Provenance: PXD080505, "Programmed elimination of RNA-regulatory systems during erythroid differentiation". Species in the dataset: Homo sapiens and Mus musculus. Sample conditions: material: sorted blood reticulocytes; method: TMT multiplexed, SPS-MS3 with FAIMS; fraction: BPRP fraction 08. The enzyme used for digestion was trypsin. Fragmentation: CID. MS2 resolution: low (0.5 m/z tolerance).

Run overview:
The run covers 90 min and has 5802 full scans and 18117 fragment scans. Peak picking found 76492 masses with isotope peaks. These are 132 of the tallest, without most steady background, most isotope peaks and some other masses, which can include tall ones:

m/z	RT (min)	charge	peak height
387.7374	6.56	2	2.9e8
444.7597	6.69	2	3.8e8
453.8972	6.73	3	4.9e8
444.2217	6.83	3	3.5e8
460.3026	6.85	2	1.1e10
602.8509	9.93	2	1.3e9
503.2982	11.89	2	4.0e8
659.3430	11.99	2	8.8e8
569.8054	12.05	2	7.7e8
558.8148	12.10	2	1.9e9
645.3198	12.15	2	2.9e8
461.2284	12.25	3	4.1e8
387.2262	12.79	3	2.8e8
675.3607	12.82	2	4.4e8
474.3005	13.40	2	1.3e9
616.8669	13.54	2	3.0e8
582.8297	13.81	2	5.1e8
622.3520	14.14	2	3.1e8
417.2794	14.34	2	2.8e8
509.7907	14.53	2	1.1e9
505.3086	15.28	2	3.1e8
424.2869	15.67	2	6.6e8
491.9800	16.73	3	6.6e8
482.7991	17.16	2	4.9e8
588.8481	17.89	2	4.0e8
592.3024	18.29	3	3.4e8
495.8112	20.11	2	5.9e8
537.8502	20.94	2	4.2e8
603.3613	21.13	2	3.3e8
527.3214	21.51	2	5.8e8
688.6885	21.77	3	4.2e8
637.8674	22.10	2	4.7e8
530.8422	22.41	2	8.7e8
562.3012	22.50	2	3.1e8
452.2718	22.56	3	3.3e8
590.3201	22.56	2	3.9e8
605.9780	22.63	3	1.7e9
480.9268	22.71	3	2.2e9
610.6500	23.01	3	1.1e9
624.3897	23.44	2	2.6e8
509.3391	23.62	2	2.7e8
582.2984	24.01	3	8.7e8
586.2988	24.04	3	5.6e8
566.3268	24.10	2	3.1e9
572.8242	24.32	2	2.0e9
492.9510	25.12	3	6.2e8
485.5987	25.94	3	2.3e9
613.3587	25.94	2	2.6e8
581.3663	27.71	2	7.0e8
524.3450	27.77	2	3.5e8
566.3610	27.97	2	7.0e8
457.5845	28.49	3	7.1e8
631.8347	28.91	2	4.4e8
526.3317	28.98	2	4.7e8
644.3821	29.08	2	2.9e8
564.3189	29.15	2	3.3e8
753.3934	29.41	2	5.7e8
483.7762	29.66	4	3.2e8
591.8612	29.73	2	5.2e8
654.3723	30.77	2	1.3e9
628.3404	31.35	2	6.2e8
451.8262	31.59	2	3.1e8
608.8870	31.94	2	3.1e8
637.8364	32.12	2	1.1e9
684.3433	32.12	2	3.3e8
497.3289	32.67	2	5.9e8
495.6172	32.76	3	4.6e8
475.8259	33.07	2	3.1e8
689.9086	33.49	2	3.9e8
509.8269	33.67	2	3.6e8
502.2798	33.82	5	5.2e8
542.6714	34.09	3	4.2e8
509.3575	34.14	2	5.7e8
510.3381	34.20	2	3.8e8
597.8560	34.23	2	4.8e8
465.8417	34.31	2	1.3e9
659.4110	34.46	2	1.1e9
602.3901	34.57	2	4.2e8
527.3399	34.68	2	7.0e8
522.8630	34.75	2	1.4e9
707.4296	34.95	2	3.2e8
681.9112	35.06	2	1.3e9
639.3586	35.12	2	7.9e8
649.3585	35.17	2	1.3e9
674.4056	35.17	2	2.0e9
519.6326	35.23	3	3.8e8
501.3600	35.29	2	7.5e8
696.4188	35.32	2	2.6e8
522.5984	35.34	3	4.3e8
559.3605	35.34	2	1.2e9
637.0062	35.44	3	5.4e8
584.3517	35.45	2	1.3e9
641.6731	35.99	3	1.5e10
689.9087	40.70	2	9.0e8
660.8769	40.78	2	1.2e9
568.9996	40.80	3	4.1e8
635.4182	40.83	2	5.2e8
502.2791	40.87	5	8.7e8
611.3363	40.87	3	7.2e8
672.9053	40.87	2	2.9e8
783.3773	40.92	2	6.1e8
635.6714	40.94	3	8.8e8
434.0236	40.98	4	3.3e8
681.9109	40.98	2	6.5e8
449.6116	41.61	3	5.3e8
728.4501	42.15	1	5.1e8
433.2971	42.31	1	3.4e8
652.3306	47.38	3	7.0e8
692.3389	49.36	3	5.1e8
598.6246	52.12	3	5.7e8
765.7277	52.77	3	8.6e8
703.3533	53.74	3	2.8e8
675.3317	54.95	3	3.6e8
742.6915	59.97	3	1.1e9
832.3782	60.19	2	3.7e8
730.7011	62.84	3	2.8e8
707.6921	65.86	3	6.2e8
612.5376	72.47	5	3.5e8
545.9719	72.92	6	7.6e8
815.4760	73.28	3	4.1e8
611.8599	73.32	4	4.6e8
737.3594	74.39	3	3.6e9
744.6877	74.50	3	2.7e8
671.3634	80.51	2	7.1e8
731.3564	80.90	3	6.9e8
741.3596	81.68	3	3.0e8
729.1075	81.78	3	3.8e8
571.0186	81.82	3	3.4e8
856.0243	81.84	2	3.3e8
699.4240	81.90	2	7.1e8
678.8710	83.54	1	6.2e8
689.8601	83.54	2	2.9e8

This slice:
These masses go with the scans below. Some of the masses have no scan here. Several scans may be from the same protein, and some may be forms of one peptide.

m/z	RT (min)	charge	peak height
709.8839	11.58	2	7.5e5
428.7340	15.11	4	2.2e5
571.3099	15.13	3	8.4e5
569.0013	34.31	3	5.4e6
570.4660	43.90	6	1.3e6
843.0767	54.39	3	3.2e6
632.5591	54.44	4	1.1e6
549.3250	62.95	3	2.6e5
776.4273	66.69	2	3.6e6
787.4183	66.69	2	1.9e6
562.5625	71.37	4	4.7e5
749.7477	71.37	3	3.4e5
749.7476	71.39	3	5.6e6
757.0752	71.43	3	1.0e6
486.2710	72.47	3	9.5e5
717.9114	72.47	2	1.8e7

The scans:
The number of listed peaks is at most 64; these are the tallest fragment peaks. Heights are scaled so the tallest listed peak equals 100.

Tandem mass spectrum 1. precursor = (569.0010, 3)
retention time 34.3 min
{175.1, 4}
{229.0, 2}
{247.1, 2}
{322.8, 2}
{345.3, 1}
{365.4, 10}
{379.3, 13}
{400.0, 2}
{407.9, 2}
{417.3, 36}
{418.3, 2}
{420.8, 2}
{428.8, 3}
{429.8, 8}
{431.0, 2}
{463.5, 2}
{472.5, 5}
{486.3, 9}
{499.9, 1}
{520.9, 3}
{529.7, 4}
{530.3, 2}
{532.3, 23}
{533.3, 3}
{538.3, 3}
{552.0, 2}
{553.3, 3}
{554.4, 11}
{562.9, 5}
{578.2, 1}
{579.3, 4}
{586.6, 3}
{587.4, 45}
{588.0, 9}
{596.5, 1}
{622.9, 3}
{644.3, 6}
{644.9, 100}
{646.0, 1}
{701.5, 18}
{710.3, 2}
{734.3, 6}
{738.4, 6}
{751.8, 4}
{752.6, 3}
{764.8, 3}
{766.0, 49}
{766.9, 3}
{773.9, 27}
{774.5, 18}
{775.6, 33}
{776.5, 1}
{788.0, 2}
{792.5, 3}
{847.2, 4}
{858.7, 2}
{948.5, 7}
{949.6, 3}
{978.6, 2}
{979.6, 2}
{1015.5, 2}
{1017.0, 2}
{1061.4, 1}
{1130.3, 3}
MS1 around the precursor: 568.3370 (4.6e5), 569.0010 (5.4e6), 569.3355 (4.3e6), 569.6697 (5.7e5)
Fragment annotation: 175.1 (y1+), 379.3 (b3++), 417.3 (y3+), 418.3 (y3+ isotope), 429.8 (b4++), 486.3 (b5++), 520.9 (b6-H2O++), 532.3 (y4+), 533.3 (y4+ isotope), 587.4 (b1+ or b7++), 644.3 (b2+), 644.9 (b8++), 701.5 (b9++), 734.3 (y6+), 766.0 (b10++), 858.7 (b4+), 948.5 (y8+), 949.6 (y8+ isotope)
Peptide matches:
#1 (tmt)-K(tmt)GLTLSDDLER	99%
From: Eukaryotic translation initiation factor 5 (Eif5, P59325)

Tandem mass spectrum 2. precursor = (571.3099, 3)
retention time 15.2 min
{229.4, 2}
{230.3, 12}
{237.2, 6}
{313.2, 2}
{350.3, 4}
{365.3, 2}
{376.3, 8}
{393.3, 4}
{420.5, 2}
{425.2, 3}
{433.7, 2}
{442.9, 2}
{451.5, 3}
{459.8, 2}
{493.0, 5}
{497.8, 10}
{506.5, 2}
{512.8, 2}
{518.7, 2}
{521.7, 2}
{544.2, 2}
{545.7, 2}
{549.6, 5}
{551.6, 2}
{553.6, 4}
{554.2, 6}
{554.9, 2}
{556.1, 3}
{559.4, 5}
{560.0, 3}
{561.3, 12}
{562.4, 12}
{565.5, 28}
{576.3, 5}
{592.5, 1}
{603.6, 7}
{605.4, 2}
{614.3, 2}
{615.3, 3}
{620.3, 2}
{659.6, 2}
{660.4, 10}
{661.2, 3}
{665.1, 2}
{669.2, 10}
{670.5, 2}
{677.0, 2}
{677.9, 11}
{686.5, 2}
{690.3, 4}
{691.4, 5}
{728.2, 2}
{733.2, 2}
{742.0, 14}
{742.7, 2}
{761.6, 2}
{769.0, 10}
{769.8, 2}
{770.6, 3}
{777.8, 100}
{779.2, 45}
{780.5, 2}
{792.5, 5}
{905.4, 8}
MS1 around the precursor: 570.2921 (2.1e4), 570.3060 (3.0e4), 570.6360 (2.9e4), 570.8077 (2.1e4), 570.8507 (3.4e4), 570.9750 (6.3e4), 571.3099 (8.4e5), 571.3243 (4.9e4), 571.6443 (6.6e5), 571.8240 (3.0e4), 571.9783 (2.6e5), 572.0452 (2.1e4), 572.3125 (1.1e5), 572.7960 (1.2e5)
Fragment annotation: 376.3 (y1+), 393.3 (b1+), 425.2 (y5++), 554.2 (y8++), 561.3 (y3+), 565.5 (prec-H2O+++), 576.3 (b8++), 605.4 (b3+), 669.2 (b10++)
Peptide matches:
#1 (tmt)-YIVNGSHEANK(tmt) plus a sodium ion in place of a proton (+21.982 Da), site not determined	90%
From: Eukaryotic translation initiation factor 5 (Eif5, P59325)

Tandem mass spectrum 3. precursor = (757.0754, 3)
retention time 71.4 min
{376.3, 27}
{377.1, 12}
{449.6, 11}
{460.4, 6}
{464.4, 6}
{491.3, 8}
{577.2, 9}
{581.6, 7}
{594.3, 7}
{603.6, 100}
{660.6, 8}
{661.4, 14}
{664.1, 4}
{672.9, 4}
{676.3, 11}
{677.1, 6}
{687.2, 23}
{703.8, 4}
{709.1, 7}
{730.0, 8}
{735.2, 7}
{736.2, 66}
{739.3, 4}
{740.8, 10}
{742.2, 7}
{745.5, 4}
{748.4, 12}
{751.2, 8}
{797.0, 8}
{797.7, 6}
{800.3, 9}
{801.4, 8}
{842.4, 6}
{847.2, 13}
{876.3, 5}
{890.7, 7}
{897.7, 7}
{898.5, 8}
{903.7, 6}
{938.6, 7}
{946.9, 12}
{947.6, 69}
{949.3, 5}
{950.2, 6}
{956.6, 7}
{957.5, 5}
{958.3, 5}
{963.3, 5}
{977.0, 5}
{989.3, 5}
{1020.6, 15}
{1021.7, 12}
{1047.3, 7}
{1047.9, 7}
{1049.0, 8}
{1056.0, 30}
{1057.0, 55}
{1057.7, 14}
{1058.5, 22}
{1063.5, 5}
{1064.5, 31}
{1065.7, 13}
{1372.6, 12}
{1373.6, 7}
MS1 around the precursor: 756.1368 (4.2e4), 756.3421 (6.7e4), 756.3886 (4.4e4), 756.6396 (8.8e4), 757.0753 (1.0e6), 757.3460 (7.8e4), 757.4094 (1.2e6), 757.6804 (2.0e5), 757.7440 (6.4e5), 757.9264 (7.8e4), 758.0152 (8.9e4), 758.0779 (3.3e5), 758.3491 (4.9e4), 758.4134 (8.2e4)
Fragment annotation: 376.3 (y1+), 449.6 (y6++), 491.3 (y2+), 577.2 (b3+), 594.3 (b9++), 660.6 (y10++), 676.3 (b4+), 677.1 (b4+ isotope), 687.2 (b11++), 800.3 (y5+), 847.2 (y14++), 903.7 (y15++), 946.9 (y16++), 947.6 (b16++), 949.3 (b7+), 1372.6 (b11+), 1373.6 (b11+ isotope)
Peptide matches:
#1 (tmt)-FSLVSGEDTANPPVIDK(tmt) with a sodium ion in place of a proton (+21.982 Da); the site is not settled	90%
From: Intermembrane lipid transfer protein VPS13C (Vps13c, Q8BX70)

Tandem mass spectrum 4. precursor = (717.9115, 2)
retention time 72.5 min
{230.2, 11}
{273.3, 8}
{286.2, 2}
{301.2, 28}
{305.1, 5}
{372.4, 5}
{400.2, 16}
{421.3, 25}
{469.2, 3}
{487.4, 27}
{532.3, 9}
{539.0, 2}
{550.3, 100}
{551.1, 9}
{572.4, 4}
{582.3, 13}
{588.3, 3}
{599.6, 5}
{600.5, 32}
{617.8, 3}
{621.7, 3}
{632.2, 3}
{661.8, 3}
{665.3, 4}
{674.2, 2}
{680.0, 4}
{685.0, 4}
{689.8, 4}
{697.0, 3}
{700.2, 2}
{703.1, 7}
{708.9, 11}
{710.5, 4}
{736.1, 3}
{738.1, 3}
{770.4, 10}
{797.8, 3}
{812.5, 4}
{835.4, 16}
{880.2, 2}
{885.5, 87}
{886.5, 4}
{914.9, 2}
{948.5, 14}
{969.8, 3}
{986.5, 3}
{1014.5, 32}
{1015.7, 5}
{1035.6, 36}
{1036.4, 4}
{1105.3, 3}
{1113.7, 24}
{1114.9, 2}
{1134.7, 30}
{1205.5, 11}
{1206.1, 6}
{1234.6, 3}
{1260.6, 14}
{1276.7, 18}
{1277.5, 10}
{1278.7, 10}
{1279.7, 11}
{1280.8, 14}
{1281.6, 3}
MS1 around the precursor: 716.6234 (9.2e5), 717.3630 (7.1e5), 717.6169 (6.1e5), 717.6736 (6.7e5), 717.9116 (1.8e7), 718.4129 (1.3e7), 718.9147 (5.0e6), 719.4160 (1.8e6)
Fragment annotation: 273.3 (a1+), 301.2 (b1+), 305.1 (y2-NH3+), 372.4 (a2+), 400.2 (b2+), 421.3 (y3+), 469.2 (b3-H2O+), 487.4 (b3+), 532.3 (y4-H2O+), 550.3 (y4+), 551.1 (y4+ isotope), 572.4 (a4+), 582.3 (b4-H2O+), 600.5 (b4+), 665.3 (y5+), 708.9 (prec-H2O++), 770.4 (b6+), 835.4 (y7+), 885.5 (b7+), 886.5 (b7+ isotope), 948.5 (y8+), 1014.5 (b8+), 1015.7 (b8+ isotope), 1035.6 (y9+), 1036.4 (y9+ isotope), 1113.7 (b9+), 1114.9 (b9+ isotope), 1134.7 (y10+), 1260.6 (b10+)
Peptide matches:
#1 (tmt)-AVSILGDEVFR	99%
From: Intermembrane lipid transfer protein VPS13C (Vps13c, Q8BX70)

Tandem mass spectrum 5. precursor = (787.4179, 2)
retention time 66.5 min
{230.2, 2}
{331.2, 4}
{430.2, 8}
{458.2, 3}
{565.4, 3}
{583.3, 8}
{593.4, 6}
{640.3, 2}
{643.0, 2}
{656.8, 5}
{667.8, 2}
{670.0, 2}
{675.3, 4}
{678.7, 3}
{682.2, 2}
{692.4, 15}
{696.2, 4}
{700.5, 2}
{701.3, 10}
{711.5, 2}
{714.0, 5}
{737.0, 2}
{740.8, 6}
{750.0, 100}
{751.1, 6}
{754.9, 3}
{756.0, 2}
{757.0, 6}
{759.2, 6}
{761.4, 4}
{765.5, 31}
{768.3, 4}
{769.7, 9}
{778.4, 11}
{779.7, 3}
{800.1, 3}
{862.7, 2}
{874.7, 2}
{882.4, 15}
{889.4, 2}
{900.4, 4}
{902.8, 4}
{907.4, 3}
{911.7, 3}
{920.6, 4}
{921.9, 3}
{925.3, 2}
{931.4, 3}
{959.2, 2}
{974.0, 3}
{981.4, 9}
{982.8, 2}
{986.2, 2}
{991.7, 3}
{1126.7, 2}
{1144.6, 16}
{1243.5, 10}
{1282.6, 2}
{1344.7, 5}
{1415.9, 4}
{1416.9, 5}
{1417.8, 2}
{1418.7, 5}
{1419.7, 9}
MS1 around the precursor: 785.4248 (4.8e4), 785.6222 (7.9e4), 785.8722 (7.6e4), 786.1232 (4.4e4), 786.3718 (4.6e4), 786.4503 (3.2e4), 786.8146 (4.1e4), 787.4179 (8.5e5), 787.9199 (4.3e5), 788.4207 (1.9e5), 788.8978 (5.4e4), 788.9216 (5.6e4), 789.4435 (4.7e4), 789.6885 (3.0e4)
Fragment annotation: 331.2 (b1+), 430.2 (b2+), 565.4 (a3+), 583.3 (y6+), 593.4 (b3+), 692.4 (b4+), 696.2 (y7+), 761.4 (b5-H2O+), 778.4 (prec-H2O++), 882.4 (y9+), 981.4 (y10+), 991.7 (b7+), 1144.6 (y11+), 1243.5 (y12+)
Peptide matches:
#1 (tmt)-TVYVSVLPTTADG with a sodium ion in place of a proton (+21.982 Da); the site is not settled	90%
From: Isoleucine--tRNA ligase, cytoplasmic (Iars1, Q8BU30)

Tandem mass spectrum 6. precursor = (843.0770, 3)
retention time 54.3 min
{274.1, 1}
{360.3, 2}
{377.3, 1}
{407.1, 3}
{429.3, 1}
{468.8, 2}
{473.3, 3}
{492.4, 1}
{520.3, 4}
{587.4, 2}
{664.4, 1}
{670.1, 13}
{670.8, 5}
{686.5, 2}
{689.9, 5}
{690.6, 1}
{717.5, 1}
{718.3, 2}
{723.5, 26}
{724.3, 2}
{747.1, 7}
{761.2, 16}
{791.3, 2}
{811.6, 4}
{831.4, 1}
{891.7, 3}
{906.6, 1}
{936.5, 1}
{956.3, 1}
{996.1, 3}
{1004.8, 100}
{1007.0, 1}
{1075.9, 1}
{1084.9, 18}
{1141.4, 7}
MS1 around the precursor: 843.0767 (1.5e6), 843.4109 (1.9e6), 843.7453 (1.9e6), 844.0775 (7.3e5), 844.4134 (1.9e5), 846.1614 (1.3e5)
Fragment annotation: 468.8 (y6++), 473.3 (y2+), 520.3 (b4+), 587.4 (y3+), 670.1 (y15+++), 686.5 (y4+), 689.9 (y10++), 723.5 (y16+++), 747.1 (y11++), 761.2 (y17+++), 811.6 (y12++), 891.7 (y13++), 1004.8 (y15++), 1084.9 (y16++), 1141.4 (y17++)
Peptide matches:
#1 FVLC(cam)PEC(cam)ENPETDLHVNPK(tmt)	99%
From: Eukaryotic translation initiation factor 5 (Eif5, P59325)

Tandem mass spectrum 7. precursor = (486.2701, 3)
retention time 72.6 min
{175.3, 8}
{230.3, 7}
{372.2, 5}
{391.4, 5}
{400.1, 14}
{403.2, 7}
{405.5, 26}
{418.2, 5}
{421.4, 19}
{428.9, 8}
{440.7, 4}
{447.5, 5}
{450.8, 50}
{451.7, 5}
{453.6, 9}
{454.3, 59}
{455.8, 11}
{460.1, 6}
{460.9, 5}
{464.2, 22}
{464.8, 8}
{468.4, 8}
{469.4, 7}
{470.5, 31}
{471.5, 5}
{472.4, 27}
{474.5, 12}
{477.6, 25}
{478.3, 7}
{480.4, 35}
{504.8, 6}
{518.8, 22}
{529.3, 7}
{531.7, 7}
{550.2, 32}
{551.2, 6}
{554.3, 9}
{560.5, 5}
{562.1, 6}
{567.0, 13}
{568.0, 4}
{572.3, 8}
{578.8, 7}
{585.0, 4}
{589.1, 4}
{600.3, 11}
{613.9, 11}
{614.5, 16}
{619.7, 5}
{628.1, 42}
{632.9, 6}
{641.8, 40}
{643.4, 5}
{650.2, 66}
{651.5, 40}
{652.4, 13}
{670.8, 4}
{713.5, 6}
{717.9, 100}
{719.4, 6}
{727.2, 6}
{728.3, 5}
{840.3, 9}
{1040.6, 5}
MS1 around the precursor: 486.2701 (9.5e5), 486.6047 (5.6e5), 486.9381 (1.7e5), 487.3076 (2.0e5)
Compared with scan 4, this peptide measures about 21.98 Da heavier. The peaks in common include scan 4's b2+, b4+, y3+ and y4+.
Fragment annotation: 372.2 (a2+), 400.1 (b2+), 403.2 (y3-H2O+), 421.4 (y3+), 454.3 (b7++), 480.4 (prec-H2O+++), 518.8 (b8++), 529.3 (y9++), 550.2 (y4+), 551.2 (y4+ isotope), 572.3 (a4+), 578.8 (y10++), 600.3 (b4+), 641.8 (b10++), 713.5 (b5+), 840.3 (y7-NH3+)
Peptide matches:
#1 (tmt)-AVSILGDEVFR plus a sodium ion in place of a proton (+21.982 Da), site not determined	90%
From: Intermembrane lipid transfer protein VPS13C (Vps13c, Q8BX70)

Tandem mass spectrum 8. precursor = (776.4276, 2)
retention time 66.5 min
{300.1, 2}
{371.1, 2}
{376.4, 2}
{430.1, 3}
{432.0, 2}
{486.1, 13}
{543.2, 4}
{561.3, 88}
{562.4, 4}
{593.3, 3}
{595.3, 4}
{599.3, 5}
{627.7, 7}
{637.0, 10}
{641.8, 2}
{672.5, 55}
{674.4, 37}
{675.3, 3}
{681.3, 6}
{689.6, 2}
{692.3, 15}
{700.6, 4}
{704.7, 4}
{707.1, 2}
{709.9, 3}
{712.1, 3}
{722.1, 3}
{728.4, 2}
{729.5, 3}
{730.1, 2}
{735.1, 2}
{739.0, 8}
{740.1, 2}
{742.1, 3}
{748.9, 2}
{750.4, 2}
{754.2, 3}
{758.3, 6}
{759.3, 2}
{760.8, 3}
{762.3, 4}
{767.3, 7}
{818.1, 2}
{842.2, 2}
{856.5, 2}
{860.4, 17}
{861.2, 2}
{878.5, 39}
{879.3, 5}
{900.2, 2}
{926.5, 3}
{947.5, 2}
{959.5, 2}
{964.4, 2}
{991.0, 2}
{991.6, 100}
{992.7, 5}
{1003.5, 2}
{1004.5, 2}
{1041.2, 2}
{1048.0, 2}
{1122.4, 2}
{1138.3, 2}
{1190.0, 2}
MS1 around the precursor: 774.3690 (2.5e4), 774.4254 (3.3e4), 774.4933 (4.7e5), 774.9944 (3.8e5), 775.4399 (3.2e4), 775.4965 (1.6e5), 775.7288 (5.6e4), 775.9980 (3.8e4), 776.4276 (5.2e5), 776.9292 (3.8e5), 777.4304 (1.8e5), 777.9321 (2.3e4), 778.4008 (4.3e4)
Relative to scan 5, the neutral mass is about 21.98 Da lighter. Shared peaks include that scan's b3+, b4+ and b7+. Shifted by that mass: scan 5's y6+ to 561.3, y7+ to 674.4, y9+ to 860.4.
Fragment annotation: 543.2 (y6-H2O+), 561.3 (y6+), 562.4 (y6+ isotope), 593.3 (b3+), 674.4 (y7+), 675.3 (y7+ isotope), 692.3 (b4+), 860.4 (y9+), 878.5 (b6+), 991.6 (b7+), 992.7 (b7+ isotope)
Peptide matches:
#1 (tmt)-TVYVSVLPTTADG	99%
From: Isoleucine--tRNA ligase, cytoplasmic (Iars1, Q8BU30)

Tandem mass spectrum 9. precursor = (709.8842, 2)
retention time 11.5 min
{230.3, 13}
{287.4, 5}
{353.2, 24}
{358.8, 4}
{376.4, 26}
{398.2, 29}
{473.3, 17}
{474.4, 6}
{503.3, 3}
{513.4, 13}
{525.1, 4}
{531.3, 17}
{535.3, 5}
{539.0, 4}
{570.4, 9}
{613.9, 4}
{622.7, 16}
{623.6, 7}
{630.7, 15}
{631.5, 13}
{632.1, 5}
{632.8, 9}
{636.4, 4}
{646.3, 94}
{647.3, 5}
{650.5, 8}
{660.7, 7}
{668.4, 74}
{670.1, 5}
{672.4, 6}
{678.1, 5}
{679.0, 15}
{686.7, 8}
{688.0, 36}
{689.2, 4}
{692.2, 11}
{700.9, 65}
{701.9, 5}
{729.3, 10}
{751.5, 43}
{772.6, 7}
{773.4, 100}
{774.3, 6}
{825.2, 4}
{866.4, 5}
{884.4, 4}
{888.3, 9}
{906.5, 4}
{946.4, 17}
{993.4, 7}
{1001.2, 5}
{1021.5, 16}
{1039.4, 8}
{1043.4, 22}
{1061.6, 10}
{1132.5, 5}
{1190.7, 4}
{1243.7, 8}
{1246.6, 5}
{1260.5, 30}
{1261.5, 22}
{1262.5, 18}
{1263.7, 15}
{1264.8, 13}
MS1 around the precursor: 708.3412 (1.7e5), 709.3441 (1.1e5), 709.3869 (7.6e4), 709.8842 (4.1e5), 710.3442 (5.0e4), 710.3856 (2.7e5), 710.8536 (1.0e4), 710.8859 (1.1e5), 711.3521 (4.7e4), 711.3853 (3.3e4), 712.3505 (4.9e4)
Fragment annotation: 376.4 (y1+ or y4++), 503.3 (a3+), 513.4 (y2+ or b3-H2O+), 531.3 (b3+), 650.5 (y3+), 668.4 (b4+), 700.9 (prec-H2O++), 751.5 (y4+), 888.3 (y5+ or b6-H2O+), 906.5 (b6+), 1043.4 (b7+), 1132.5 (y7+)
Peptide matches:
#1 (tmt)-GMLDTHHK(tmt) plus a sodium ion in place of a proton (+21.982 Da), site not determined	90%
From: Eukaryotic translation initiation factor 5 (Eif5, P59325)

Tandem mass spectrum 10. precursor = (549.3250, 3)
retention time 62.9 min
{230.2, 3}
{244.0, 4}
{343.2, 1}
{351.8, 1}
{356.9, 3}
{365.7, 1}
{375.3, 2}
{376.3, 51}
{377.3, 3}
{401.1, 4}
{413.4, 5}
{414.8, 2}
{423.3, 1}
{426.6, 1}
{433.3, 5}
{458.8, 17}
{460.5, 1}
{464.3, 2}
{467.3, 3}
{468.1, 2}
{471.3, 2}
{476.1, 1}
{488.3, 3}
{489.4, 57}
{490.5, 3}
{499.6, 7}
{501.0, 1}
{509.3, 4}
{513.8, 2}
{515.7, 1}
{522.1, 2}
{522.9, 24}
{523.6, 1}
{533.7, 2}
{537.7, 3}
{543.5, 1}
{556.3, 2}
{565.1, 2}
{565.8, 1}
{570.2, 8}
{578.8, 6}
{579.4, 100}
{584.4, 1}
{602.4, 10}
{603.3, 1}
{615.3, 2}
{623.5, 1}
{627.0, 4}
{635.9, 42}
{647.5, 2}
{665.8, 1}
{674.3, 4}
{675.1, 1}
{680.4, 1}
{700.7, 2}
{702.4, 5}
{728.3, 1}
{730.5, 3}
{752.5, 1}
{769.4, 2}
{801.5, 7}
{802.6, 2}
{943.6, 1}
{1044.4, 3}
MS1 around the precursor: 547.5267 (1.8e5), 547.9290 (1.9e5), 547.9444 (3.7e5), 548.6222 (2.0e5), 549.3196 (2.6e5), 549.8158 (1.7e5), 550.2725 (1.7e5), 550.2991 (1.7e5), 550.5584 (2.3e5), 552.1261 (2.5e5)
Fragment annotation: 376.3 (y1+), 377.3 (y1+ isotope), 458.8 (b6++), 489.4 (y2+), 490.5 (y2+ isotope), 513.8 (b7-H2O++), 522.9 (b7++), 579.4 (b8++), 602.4 (y3+), 603.3 (y3+ isotope), 627.0 (b9-H2O++), 635.9 (b9++), 702.4 (b4+), 730.5 (y4+), 801.5 (b5+), 802.6 (b5+ isotope)
Peptide matches:
#1 (tmt)-VEPM(ox)VDQLLK(tmt)	99%
From: Isoleucine--tRNA ligase, cytoplasmic (Iars1, Q8BU30)

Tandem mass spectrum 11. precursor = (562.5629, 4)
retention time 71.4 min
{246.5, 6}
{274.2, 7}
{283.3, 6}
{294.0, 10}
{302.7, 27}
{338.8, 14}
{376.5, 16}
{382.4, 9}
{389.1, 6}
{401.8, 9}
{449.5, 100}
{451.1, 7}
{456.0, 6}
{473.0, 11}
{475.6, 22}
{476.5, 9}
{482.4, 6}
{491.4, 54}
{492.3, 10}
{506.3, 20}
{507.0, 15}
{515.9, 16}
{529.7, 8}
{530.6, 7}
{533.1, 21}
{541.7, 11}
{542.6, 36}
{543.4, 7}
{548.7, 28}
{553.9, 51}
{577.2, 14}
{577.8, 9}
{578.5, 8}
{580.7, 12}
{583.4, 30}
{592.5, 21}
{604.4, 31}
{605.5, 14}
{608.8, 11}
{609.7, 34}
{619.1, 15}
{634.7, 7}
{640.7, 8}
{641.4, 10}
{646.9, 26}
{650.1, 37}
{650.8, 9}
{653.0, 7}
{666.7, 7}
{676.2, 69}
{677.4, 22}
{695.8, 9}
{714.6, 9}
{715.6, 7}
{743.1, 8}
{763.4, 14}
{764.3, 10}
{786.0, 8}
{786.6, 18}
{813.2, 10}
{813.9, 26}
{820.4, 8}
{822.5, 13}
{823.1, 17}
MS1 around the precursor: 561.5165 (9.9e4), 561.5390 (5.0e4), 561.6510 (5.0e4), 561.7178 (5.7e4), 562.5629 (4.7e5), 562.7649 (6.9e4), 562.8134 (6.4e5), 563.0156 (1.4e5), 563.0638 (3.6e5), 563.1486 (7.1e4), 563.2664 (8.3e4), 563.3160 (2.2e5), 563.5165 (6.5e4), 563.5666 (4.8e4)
Against scan 3, the neutral mass is about 21.98 Da lighter. Recurring here: scan 3's y1+, y2+ and y6++. Shifted by that mass, divided by the ion's charge: that scan's b9++ to 583.4, b11++ to 676.2, y10++ to 650.1.
Fragment annotation: 246.5 (y2++), 376.5 (y1+), 449.5 (y6++), 491.4 (y2+), 492.3 (y2+ isotope), 533.1 (b8++ or y8-H2O++), 583.4 (b9++), 592.5 (y9++), 604.4 (y3+), 605.5 (y3+ isotope), 619.1 (b10++), 650.1 (y10++), 676.2 (b11++), 714.6 (y11++), 743.1 (y12++), 763.4 (b5+), 786.6 (y13++), 820.4 (b6+), 822.5 (b14++)
Peptide matches:
#1 (tmt)-FSLVSGEDTANPPVIDK(tmt)	99%
From: Intermembrane lipid transfer protein VPS13C (Vps13c, Q8BX70)

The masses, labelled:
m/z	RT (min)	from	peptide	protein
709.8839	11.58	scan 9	(tmt)-GMLDTHHK(tmt) with a sodium ion in place of a proton (+21.982 Da) (unlocalised)	Eif5
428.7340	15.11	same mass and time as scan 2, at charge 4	(tmt)-YIVNGSHEANK(tmt) + a sodium ion in place of a proton (+21.982 Da) (site open)	Eif5
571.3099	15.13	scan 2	(tmt)-YIVNGSHEANK(tmt) plus a sodium ion in place of a proton (+21.982 Da), site not determined	Eif5
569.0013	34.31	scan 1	(tmt)-K(tmt)GLTLSDDLER	Eif5
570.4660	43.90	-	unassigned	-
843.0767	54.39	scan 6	FVLC(cam)PEC(cam)ENPETDLHVNPK(tmt)	Eif5
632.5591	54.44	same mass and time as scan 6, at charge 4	FVLC(cam)PEC(cam)ENPETDLHVNPK(tmt)	Eif5
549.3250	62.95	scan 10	(tmt)-VEPM(ox)VDQLLK(tmt)	Iars1
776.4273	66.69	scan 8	(tmt)-TVYVSVLPTTADG	Iars1
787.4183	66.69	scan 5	(tmt)-TVYVSVLPTTADG + a sodium ion in place of a proton (+21.982 Da) (site open)	Iars1
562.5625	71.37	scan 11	(tmt)-FSLVSGEDTANPPVIDK(tmt)	Vps13c
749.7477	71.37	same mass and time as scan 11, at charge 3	(tmt)-FSLVSGEDTANPPVIDK(tmt)	Vps13c
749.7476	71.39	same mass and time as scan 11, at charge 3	(tmt)-FSLVSGEDTANPPVIDK(tmt)	Vps13c
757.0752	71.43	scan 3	(tmt)-FSLVSGEDTANPPVIDK(tmt) plus a sodium ion in place of a proton (+21.982 Da), site not determined	Vps13c
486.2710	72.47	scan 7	(tmt)-AVSILGDEVFR with a sodium ion in place of a proton (+21.982 Da) (unlocalised)	Vps13c
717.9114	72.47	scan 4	(tmt)-AVSILGDEVFR	Vps13c

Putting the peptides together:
- Scans 1, 2, 6 and 9: 4 peptides of Eukaryotic translation initiation factor 5 (Eif5, P59325). These scans cover residues 74-84, 96-114, 129-136 and 222-232 of its 429 residues.
- Scans 3, 4, 7 and 11: 2 peptides of Intermembrane lipid transfer protein VPS13C (Vps13c, Q8BX70). These scans cover residues 1273-1289 and 1658-1668 of its 3748 residues.
- Scans 5, 8 and 10: 2 peptides of Isoleucine--tRNA ligase, cytoplasmic (Iars1, Q8BU30). These scans cover residues 419-428 and 1250-1262 of its 1262 residues.